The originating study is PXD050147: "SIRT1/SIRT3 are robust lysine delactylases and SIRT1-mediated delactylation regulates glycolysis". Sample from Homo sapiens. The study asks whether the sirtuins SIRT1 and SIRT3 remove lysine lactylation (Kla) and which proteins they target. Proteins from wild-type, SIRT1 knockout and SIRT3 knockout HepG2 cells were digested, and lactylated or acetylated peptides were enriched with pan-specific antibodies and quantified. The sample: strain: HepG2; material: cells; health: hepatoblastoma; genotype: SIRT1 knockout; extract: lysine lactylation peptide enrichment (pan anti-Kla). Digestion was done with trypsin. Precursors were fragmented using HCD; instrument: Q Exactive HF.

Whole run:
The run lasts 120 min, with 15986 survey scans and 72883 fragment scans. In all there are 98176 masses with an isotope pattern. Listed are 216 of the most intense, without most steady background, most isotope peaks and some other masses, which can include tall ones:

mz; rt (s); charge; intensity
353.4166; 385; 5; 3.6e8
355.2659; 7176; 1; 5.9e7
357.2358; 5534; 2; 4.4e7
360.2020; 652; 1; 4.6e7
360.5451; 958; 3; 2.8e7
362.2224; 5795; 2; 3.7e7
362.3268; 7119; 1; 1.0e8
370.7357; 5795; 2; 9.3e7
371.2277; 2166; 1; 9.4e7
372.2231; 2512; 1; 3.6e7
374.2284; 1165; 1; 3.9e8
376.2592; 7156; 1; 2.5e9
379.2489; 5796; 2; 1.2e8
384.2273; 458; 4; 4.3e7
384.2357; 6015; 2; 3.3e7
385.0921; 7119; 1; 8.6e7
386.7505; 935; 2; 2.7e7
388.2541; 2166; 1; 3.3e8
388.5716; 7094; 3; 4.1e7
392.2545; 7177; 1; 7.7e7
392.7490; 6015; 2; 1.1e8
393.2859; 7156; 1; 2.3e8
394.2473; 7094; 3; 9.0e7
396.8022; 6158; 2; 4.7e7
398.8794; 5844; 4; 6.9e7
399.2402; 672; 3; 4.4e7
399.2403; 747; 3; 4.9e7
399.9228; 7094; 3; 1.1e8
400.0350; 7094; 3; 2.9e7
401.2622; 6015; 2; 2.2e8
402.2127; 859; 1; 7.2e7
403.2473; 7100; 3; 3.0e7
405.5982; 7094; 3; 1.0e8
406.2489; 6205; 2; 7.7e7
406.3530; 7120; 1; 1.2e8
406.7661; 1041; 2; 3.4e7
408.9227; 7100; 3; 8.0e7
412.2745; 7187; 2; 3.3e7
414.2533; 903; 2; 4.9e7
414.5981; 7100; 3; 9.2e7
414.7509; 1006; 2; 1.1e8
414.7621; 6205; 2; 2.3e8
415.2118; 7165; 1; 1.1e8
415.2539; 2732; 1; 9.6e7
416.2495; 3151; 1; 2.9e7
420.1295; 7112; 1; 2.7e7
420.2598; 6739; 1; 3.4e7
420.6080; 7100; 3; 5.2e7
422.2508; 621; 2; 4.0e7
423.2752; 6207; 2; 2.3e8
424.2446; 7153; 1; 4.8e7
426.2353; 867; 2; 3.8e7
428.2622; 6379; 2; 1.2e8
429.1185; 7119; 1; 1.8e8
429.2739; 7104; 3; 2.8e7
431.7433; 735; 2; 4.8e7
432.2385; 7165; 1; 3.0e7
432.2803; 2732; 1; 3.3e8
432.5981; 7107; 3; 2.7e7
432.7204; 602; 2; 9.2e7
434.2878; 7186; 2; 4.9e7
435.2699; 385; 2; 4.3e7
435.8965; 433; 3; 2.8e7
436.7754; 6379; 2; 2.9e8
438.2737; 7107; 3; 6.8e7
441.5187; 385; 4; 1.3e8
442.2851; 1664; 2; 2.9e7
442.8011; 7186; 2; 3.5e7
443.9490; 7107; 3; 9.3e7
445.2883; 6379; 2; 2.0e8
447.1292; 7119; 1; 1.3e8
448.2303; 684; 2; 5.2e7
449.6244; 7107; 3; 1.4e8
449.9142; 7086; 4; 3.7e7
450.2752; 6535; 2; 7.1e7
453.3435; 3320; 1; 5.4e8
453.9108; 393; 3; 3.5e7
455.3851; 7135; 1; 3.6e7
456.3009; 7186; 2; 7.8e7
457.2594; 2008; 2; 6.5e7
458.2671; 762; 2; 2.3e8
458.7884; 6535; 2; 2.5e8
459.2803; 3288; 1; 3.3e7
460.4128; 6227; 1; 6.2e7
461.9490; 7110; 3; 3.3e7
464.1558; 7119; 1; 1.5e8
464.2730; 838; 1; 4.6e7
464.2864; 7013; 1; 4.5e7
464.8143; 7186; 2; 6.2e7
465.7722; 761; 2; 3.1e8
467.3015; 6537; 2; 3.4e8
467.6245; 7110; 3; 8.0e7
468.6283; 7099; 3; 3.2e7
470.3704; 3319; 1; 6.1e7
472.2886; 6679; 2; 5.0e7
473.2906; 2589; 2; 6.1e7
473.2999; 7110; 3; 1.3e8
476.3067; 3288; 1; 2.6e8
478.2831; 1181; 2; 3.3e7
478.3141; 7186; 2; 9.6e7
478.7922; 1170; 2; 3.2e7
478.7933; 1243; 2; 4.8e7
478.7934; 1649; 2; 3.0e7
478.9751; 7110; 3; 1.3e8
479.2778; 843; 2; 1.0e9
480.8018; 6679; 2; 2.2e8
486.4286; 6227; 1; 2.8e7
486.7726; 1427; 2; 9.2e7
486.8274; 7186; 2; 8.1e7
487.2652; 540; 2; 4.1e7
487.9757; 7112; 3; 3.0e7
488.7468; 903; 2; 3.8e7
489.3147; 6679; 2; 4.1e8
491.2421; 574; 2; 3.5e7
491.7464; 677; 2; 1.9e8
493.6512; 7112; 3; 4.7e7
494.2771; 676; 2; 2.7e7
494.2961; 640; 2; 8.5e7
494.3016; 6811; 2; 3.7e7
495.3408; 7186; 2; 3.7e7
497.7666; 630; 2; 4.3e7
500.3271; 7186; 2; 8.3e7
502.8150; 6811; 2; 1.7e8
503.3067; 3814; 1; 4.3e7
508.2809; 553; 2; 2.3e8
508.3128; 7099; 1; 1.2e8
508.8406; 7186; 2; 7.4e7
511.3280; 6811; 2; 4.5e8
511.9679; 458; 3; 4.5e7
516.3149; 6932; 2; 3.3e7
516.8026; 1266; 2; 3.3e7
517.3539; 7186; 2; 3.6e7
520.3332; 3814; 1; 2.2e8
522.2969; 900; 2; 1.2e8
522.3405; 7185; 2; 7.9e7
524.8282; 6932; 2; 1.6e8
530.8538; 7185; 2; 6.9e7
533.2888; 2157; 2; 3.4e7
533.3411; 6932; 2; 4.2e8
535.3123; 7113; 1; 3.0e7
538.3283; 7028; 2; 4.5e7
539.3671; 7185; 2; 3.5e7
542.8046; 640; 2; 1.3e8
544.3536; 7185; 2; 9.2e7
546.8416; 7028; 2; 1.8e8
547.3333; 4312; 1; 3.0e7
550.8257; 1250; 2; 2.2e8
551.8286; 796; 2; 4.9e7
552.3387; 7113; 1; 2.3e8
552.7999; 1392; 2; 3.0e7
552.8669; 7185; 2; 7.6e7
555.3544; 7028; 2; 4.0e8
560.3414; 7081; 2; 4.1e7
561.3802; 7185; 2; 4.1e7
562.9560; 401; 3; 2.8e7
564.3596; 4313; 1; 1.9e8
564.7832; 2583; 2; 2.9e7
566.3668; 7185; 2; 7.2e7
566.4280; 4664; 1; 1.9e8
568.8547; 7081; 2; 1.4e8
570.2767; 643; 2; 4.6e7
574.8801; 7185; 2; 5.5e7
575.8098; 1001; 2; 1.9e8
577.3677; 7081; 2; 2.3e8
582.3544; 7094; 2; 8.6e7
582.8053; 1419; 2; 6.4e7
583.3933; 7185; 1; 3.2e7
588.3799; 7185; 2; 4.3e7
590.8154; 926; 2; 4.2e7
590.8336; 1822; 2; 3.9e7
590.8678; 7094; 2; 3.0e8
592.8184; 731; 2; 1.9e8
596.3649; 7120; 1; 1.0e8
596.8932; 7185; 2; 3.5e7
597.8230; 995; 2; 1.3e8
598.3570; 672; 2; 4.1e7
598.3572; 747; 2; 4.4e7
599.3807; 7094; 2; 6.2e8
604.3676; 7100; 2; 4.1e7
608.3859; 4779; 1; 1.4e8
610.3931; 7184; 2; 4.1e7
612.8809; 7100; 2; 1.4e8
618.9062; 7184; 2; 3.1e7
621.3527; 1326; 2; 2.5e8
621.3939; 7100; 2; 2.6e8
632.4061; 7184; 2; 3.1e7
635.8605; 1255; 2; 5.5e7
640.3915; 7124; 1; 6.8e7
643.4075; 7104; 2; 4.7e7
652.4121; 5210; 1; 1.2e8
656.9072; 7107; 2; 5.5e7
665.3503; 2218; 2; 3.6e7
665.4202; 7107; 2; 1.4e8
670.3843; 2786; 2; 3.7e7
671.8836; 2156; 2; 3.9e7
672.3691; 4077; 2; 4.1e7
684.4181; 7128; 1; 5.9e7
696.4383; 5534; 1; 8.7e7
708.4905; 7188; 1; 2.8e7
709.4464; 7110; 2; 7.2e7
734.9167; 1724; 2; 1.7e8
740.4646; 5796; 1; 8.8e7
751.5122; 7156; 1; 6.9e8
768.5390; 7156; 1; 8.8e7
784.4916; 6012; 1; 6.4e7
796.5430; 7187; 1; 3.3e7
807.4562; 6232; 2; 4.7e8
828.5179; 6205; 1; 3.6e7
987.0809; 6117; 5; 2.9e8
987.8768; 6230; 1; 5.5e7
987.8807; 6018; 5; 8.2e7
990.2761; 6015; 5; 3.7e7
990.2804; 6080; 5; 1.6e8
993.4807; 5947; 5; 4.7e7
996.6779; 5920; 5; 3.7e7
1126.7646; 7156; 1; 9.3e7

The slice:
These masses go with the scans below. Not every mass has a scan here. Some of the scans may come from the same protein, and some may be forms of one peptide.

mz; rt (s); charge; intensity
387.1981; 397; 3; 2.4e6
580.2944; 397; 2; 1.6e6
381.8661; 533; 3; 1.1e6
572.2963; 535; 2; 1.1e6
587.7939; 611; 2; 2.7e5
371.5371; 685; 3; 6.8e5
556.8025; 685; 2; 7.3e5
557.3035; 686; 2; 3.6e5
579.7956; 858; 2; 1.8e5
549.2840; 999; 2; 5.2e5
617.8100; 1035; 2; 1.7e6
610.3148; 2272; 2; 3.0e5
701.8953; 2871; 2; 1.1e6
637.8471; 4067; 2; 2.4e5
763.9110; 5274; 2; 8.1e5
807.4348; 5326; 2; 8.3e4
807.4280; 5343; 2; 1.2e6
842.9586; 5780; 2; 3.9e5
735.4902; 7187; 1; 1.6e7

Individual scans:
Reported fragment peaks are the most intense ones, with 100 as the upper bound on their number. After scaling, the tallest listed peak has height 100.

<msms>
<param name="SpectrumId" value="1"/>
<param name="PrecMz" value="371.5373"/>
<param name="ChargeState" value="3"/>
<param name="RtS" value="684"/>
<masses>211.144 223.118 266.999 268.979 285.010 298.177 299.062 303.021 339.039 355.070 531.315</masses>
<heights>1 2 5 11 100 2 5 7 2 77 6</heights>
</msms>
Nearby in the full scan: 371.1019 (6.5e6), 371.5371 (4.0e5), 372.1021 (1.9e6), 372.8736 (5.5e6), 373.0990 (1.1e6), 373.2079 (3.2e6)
Fragment matches: none
Interpretation: unassigned

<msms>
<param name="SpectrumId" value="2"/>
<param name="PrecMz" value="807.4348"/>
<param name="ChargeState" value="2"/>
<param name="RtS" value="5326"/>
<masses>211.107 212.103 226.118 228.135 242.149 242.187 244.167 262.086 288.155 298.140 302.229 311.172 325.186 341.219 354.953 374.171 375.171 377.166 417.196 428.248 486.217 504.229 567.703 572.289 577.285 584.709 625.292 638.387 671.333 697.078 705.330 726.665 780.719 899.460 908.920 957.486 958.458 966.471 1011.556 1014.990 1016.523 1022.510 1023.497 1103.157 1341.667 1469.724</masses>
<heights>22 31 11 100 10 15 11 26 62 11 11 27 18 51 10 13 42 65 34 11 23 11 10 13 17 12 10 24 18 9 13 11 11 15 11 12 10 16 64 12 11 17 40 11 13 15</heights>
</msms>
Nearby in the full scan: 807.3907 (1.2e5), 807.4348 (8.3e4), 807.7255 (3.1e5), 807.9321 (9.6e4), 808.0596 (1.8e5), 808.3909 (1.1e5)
Fragment matches:
y9	1011.556
b2	288.155
y3	341.219
b3	417.196
y6	638.387
b4-H2O	486.217
int. PEF	374.171
y2	244.167
y4	428.248
b4	504.229
b8-H2O	958.458
Interpretation: SK(+72.02)ESVPEFPLSPPK [0.90]

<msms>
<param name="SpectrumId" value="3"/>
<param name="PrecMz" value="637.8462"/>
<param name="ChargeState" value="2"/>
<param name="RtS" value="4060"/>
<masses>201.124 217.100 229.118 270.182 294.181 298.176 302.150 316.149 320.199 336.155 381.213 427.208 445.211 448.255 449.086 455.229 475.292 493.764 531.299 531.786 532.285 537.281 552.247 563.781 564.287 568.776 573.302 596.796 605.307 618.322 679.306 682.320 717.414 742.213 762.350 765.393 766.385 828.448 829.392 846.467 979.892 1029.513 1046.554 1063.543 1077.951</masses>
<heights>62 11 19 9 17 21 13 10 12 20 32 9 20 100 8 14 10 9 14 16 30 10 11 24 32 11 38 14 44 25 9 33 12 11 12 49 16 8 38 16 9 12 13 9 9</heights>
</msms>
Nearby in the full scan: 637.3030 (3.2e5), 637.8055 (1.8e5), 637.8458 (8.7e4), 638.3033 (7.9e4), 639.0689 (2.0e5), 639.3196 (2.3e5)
Fragment matches:
a2	201.124
b2	229.118
y6	846.467
y8	1046.554
y5	717.414
b3	316.149
y3	475.292
y6-H2O	828.448
Interpretation: DLSLEEIQK(+72.02)K [0.70] / something else [0.30]

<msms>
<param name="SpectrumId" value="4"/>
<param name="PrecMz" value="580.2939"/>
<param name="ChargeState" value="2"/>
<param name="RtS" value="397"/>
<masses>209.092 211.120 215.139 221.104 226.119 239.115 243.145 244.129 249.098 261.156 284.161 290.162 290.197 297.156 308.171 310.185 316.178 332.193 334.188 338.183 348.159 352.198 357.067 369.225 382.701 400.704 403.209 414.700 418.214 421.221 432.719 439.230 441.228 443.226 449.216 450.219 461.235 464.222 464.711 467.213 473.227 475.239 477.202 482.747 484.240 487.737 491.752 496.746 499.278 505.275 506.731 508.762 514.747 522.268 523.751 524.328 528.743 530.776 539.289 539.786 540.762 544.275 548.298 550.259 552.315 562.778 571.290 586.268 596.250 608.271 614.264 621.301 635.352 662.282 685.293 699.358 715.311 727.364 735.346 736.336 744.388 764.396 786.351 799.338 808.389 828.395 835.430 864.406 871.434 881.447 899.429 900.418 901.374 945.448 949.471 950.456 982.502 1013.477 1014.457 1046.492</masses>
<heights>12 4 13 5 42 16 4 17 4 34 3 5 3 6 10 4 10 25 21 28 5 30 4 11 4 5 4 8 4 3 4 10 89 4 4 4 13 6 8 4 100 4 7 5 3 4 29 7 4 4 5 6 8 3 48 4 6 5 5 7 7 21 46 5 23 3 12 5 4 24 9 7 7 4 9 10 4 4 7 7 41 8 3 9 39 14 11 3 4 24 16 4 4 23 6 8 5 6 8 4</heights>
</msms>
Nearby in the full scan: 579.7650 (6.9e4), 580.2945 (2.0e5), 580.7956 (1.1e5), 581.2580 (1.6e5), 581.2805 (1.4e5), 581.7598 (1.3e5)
Fragment matches:
y7^2	473.227
y7-CH4SO^2	441.228
y8^2	523.751
prec-CH4SO^2	548.298
y6-CH4SO	744.388
y6	808.389
y2	261.156
b3	352.198
y8-CH4SO^2	491.752
int. HK(+72.02)	338.183
y3	332.193
y7-CH4SO	881.447
y5	608.271
b4	552.315
y7	945.448
y5-CH4SO	544.275
b3-H2O	334.188
y2-NH3	244.129
int. TH	239.115
b7	899.429
b6	828.395
y4	461.235
b2	215.139
prec-H2O^2	571.290
b7-CH4SO	835.430
int. THK(+72.02)	439.230
int. HK(+72.02)M(+15.99)E	614.264
y7-NH3^2	464.711
y8-H2O^2	514.747
b6^2	414.700
b6-CH4SO	764.396
b5-CH4SO	635.352
int. K(+72.02)M(+15.99)E	477.202
b8	1013.477
b8-CH4SO	949.471
y7-H2O^2	464.222
int. THK(+72.02)M(+15.99)	586.268
int. K(+72.02)M(+15.99)	348.159
int. TH-H2O	221.104
y8-CH4SO	982.502
y4-H2O	443.226
a7	871.434
y2-H2O	243.145
b7^2	450.219
int. TH-CO	211.120
int. HK(+72.02)-CO	310.185
y8	1046.492
int. THK(+72.02)-H2O	421.221
Interpretation: LTHK(+72.02)M(+15.99)EANK [0.75] / something else [0.25]

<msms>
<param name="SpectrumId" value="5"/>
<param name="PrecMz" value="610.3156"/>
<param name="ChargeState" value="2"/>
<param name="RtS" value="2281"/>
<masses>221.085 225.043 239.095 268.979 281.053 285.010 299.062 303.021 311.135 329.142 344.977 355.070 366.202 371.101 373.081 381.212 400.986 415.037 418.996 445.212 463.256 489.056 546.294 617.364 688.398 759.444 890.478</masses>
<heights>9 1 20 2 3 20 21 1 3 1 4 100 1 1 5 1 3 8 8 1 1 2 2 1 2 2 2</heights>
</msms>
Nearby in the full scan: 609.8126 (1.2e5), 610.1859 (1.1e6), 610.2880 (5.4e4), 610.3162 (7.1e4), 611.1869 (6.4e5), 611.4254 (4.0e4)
Fragment matches:
b3-H2O	311.135
y6	759.444
y7	890.478
y5	688.398
y4	617.364
b3	329.142
Interpretation: EAQMAAK(+72.02)LER isolated at M+1 [0.40] / something else [0.60]

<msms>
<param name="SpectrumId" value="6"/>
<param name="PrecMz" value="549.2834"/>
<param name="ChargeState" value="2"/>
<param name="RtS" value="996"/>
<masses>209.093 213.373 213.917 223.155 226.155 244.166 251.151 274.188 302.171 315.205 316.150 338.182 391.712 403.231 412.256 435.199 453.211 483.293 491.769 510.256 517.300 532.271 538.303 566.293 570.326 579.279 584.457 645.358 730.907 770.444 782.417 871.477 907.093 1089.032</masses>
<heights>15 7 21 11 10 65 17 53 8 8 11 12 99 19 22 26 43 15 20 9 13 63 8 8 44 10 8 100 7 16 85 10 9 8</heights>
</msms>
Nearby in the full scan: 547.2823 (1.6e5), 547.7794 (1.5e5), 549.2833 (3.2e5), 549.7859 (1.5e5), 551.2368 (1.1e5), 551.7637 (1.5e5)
Fragment matches:
y5	645.358
y6^2	391.712
y6	782.417
y4	532.271
y2	274.188
b3	453.211
b3-H2O	435.199
y7^2	491.769
y3	403.231
int. HI	251.151
int. K(+72.02)H	338.182
int. HI-CO	223.155
b2	316.150
a4	538.303
b4	566.293
Interpretation: DK(+72.02)HIEEVR [0.75] / something else [0.25]

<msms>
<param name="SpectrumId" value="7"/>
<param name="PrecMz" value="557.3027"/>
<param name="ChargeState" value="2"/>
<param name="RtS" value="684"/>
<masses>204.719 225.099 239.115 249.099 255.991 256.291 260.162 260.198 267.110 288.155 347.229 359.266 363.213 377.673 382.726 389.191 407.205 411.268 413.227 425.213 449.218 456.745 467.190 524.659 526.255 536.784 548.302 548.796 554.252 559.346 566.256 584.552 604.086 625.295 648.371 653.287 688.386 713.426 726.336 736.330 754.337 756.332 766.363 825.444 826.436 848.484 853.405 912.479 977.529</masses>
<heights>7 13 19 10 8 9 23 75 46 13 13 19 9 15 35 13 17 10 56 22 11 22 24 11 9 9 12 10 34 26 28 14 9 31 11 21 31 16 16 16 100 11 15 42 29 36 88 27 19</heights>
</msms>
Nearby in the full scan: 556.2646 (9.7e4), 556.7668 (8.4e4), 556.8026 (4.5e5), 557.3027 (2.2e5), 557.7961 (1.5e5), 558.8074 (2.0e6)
Fragment matches:
b6	754.337
b7	853.405
y2	260.198
y7^2	413.227
int. HE	267.110
y7	825.444
b4	554.252
y6	688.386
b5	625.295
y8	912.479
y5	559.346
int. HEAE	467.190
a2	260.162
y8^2	456.745
b3	425.213
y3	359.266
int. HE-CO	239.115
b3-H2O	407.205
b6-H2O	736.330
b6^2	377.673
b2	288.155
int. SH	225.099
int. HE-H2O	249.099
Interpretation: K(+72.02)SHEAEVLK isolated at M+1 [0.90]

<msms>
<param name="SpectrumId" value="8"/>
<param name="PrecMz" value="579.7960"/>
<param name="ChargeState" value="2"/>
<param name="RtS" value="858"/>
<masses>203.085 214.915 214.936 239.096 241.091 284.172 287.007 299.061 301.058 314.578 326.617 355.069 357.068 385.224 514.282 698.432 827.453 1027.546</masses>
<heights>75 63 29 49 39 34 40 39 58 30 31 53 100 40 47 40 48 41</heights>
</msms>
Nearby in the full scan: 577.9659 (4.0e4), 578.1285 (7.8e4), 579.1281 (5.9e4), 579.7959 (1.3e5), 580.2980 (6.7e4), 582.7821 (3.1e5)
Fragment matches:
b2	203.085
y6	827.453
y8^2	514.282
y8	1027.546
y3	385.224
y5	698.432
y2	284.172
Interpretation: MAEEK(+72.02)LTHK [0.75] / something else [0.25]

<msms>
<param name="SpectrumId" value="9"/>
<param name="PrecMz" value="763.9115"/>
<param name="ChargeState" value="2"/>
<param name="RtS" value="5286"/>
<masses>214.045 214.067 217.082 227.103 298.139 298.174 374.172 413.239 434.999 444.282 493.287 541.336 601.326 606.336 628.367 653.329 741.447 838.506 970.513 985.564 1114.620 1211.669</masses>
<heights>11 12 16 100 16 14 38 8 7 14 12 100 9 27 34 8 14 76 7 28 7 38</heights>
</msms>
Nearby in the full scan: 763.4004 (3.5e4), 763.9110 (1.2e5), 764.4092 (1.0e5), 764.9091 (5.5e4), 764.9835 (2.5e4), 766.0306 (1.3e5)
Fragment matches:
int. PE	227.103
y4	541.336
y7	838.506
y10	1211.669
int. PEF	374.172
y5	628.367
y8	985.564
y10^2	606.336
b2	217.082
b3-H2O	298.139
y6	741.447
int. PK(+72.02)	298.174
y3	444.282
y8^2	493.287
y9	1114.620
Interpretation: ESVPEFPLSPPK(+72.02)K [0.70] / something else [0.30]

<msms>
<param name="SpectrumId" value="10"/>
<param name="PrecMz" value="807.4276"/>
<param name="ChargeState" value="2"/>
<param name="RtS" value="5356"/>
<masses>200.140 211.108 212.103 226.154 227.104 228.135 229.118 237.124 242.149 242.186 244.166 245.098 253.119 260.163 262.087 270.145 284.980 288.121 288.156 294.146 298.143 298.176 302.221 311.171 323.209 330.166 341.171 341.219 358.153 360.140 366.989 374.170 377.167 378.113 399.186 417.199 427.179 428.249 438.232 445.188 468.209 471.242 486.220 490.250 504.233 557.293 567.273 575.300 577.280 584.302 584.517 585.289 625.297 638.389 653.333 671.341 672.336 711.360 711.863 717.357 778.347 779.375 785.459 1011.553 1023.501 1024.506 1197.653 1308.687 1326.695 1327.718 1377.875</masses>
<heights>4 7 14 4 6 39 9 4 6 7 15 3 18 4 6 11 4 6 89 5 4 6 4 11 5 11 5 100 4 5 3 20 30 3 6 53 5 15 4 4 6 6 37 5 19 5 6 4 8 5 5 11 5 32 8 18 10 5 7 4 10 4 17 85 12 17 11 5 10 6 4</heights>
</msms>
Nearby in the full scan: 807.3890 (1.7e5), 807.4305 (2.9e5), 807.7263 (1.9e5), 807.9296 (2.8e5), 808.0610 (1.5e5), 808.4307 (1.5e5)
Same precursor as scan 2. Recurring here: scan 2's b2, b3, b4, y2, y3, y4, y6 and y9.
Fragment matches:
y3	341.219
b2	288.156
y9	1011.553
b3	417.199
b4-H2O	486.220
y6	638.389
int. PEF	374.170
b4	504.233
int. PEFPLS	671.341
y7	785.459
y4	428.249
y2	244.166
b5-H2O	585.289
b2-H2O	270.145
y11	1197.653
int. K(+72.02)E	330.166
y12	1326.695
int. PLS	298.176
b3-H2O	399.186
int. PE	227.104
y3-H2O	323.209
y12-H2O	1308.687
a2	260.163
y2-H2O	226.154
Interpretation: SK(+72.02)ESVPEFPLSPPK [0.75] / something else [0.25]

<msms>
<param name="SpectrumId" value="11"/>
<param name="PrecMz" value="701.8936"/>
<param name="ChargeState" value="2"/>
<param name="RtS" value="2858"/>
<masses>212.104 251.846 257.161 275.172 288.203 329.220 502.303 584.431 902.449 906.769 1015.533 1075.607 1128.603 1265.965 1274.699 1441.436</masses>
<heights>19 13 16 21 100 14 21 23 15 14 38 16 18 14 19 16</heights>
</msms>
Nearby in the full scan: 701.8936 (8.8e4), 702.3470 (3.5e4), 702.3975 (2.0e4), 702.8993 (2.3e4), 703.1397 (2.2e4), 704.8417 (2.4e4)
Fragment matches:
b8	1015.533
y2	275.172
y10	1274.699
b9	1128.603
y2-H2O	257.161
b2	329.220
Interpretation: KK(+72.02)DLSLEEIQK [0.30] / K(+72.02)KDLSLEEIQK [0.05] / something else [0.65]

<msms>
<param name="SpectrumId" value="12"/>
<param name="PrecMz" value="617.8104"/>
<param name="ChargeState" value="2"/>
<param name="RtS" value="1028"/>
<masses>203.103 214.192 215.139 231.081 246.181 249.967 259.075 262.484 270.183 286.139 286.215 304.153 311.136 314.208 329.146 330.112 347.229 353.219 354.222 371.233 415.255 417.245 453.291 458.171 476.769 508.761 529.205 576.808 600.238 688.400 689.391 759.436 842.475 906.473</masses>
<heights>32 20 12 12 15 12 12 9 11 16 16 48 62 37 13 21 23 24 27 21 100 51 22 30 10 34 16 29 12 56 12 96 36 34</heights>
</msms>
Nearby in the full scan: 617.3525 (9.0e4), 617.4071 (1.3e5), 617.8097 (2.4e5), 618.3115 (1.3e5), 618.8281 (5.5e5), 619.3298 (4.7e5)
Fragment matches:
y6	759.436
b3-H2O	311.136
y5	688.400
y3	417.245
int. K(+72.02)L	314.208
y7-CH4SO	842.475
y7	906.473
y8-H2O^2	508.761
b4-H2O	458.171
int. K(+72.02)L-CO	286.215
b5-H2O	529.205
b3	329.146
Interpretation: EAQM(+15.99)AAK(+72.02)LER [0.40] / something else [0.60]

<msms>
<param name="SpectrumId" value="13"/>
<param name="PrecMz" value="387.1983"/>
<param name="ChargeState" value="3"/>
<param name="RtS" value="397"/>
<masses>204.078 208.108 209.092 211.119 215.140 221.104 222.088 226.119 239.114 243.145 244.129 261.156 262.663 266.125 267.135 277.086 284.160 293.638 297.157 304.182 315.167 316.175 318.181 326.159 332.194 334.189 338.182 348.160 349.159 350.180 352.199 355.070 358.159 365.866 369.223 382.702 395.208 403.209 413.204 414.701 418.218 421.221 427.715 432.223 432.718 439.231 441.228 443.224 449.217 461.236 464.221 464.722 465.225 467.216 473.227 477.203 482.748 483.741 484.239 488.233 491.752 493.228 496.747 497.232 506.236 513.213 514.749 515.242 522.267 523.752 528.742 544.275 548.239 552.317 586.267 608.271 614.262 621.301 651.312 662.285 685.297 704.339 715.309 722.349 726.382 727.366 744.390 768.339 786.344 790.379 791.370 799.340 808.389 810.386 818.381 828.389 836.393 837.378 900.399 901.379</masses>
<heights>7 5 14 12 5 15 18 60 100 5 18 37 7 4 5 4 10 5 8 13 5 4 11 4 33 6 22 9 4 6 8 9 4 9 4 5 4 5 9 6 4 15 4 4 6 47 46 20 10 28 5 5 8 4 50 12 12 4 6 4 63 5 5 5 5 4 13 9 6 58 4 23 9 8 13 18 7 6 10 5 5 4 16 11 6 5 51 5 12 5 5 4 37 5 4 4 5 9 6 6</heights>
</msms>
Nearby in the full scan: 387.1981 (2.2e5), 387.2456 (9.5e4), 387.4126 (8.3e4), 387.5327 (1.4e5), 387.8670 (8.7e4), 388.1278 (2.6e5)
Fragment matches:
y8-CH4SO^2	491.752
y8^2	523.752
y6-CH4SO	744.390
y7^2	473.227
int. THK(+72.02)	439.231
y7-CH4SO^2	441.228
y2	261.156
y6	808.389
y3	332.194
y4	461.236
y5-CH4SO	544.275
y4-H2O	443.224
y2-NH3	244.129
y5	608.271
int. THK(+72.02)-H2O	421.221
int. THK(+72.02)M(+15.99)	586.267
y8-H2O^2	514.749
int. K(+72.02)M(+15.99)E	477.203
y8-NH3^2	515.242
prec-CH4SO^3	365.866
int. K(+72.02)M(+15.99)EA	548.239
b4	552.317
b3	352.199
int. HK(+72.02)M(+15.99)E	614.262
b3-H2O	334.189
b5^2	350.180
b6^2	414.701
b2	215.140
y7-H2O^2 isotope	464.722
y2-H2O	243.145
y7-H2O^2	464.221
b6-H2O	810.386
y6-H2O	790.379
y6-NH3	791.370
y3-NH3	315.167
b6	828.389
Interpretation: LTHK(+72.02)M(+15.99)EANK [0.75] / something else [0.25]

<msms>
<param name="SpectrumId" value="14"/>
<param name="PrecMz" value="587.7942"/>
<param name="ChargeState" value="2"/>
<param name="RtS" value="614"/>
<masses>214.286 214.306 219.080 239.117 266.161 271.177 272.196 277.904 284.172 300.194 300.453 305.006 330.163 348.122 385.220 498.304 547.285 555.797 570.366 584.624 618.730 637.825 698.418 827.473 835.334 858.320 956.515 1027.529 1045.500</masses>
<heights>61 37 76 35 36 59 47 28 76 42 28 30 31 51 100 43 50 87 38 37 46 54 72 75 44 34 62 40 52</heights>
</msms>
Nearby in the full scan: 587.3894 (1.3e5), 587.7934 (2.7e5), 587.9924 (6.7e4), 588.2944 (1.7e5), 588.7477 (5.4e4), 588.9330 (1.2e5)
Fragment matches:
y3	385.220
prec-CH4SO^2	555.797
y2	284.172
b2	219.080
y6	827.473
y5	698.418
y7	956.515
b3	348.122
y4	498.304
y8	1027.529
y2-H2O	266.161
Interpretation: M(+15.99)AEEK(+72.02)LTHK [0.75] / something else [0.25]

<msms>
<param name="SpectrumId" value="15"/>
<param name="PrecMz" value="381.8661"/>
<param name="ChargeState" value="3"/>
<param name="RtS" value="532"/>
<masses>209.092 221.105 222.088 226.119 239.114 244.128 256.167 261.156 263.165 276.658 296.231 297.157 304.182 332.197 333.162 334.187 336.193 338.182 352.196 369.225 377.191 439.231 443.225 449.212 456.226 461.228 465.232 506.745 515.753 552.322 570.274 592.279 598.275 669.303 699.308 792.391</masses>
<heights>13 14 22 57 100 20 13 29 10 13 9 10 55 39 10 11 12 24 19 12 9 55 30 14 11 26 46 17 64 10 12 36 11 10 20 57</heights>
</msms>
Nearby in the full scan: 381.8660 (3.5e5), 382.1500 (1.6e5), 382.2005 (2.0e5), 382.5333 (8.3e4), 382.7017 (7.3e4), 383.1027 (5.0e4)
Fragment matches:
int. TH	239.114
y8^2	515.753
y6	792.391
int. THK(+72.02)	439.231
y7^2	465.232
y3	332.197
y5	592.279
y4-H2O	443.225
y2	261.156
y4	461.228
int. HK(+72.02)	338.182
y2-NH3	244.128
b3	352.196
y8-H2O^2	506.745
int. TH-H2O	221.105
b4^2	276.658
int. THK(+72.02)M	570.274
b3-H2O	334.187
y7-H2O^2	456.226
b4	552.322
Interpretation: LTHK(+72.02)MEANK [0.75] / something else [0.25]

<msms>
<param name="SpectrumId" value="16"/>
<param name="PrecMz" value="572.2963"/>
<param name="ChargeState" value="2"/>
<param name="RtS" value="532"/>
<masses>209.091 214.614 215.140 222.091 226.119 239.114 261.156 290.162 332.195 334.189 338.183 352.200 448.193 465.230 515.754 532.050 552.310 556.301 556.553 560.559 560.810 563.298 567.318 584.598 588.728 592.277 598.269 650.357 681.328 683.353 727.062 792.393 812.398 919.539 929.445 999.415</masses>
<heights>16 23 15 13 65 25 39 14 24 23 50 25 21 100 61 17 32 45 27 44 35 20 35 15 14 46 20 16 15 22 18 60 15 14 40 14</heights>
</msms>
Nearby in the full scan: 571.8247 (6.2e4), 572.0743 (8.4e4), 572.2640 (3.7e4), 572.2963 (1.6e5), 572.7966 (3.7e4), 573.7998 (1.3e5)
Fragment matches:
y7^2	465.230
y8^2	515.754
y6	792.393
int. HK(+72.02)	338.183
y5	592.277
y7	929.445
y2	261.156
b4	552.310
b3	352.200
int. TH	239.114
y3	332.195
b3-H2O	334.189
b5	683.353
int. HK(+72.02)ME	598.269
prec-H2O^2	563.298
b2	215.140
b6	812.398
Interpretation: LTHK(+72.02)MEANK [0.75] / something else [0.25]

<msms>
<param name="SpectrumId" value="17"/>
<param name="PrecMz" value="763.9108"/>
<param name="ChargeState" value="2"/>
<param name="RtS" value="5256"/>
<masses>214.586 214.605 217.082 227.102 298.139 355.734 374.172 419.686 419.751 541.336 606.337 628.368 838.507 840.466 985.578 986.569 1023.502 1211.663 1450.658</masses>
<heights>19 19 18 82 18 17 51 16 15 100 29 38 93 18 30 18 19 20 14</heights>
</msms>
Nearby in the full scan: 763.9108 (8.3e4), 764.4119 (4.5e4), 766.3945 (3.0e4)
Fragment matches:
y4	541.336
y7	838.507
int. PE	227.102
int. PEF	374.172
y5	628.368
y8	985.578
y10^2	606.337
y10	1211.663
b2	217.082
b3-H2O	298.139
y7^2	419.751
Interpretation: ESVPEFPLSPPK(+72.02)K [0.65] / ESVPEFPLSPPKK(+72.02) [0.05] / something else [0.30]

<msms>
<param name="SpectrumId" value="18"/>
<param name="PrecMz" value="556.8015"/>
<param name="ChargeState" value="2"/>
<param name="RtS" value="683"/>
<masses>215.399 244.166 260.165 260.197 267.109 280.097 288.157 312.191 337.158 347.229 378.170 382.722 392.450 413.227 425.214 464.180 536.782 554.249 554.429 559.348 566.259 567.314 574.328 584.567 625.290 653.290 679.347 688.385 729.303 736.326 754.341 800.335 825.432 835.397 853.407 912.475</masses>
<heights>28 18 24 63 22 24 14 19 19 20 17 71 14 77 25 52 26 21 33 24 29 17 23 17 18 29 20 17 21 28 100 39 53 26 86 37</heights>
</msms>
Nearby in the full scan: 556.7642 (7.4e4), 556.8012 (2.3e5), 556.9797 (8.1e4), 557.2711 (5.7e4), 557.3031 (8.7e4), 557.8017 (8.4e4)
Fragment matches:
b6	754.341
b7	853.407
y7^2	413.227
y2	260.197
y7	825.432
y8	912.475
b6-H2O	736.326
b7-H2O	835.397
b3	425.214
y5	559.348
a2	260.165
int. HE	267.109
b4	554.249
b5	625.290
y6	688.385
b2	288.157
Interpretation: K(+72.02)SHEAEVLK [0.75] / something else [0.25]

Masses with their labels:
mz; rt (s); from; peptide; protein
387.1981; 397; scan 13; LTHK(+72.02)M(+15.99)EANK (uncertain); STMN1, if the peptide is right
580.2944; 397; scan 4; LTHK(+72.02)M(+15.99)EANK (uncertain); STMN1, if the peptide is right
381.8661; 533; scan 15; LTHK(+72.02)MEANK (uncertain); STMN1, if the peptide is right
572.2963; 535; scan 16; LTHK(+72.02)MEANK (uncertain); STMN1, if the peptide is right
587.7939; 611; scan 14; M(+15.99)AEEK(+72.02)LTHK (uncertain); STMN1, if the peptide is right
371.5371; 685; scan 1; unknown; -
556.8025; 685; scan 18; K(+72.02)SHEAEVLK (uncertain); STMN1, if the peptide is right
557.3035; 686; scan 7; K(+72.02)SHEAEVLK isolated at M+1; STMN1
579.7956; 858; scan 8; MAEEK(+72.02)LTHK (uncertain); STMN1, if the peptide is right
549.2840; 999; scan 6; DK(+72.02)HIEEVR (uncertain); STMN1, if the peptide is right
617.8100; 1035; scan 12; EAQM(+15.99)AAK(+72.02)LER (only a guess); STMN1, if the peptide is right
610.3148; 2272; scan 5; EAQMAAK(+72.02)LER isolated at M+1 (only a guess); STMN1, if the peptide is right
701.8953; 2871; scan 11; KK(+72.02)DLSLEEIQK (only a guess); STMN1 (or a close relative), if the peptide is right
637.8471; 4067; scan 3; DLSLEEIQK(+72.02)K (uncertain); STMN1 (or a close relative), if the peptide is right
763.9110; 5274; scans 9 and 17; ESVPEFPLSPPK(+72.02)K (uncertain); STMN1, if the peptide is right
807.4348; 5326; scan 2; SK(+72.02)ESVPEFPLSPPK; STMN1
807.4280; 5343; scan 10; SK(+72.02)ESVPEFPLSPPK (uncertain); STMN1, if the peptide is right
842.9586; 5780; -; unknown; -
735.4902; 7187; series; probably a PEG-type polymer or detergent, one of a series 44.026 Da apart in neutral mass; -

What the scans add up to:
- Scans 2 and 7: 2 peptides of Stathmin (STMN1, P16949). These scans cover residues 28-41 and 62-70 of its 149 residues. Scans 3, 4, 5, 6, 8, 9, 10, 11, 12, 13, 14, 15, 16, 17 and 18 may belong here too.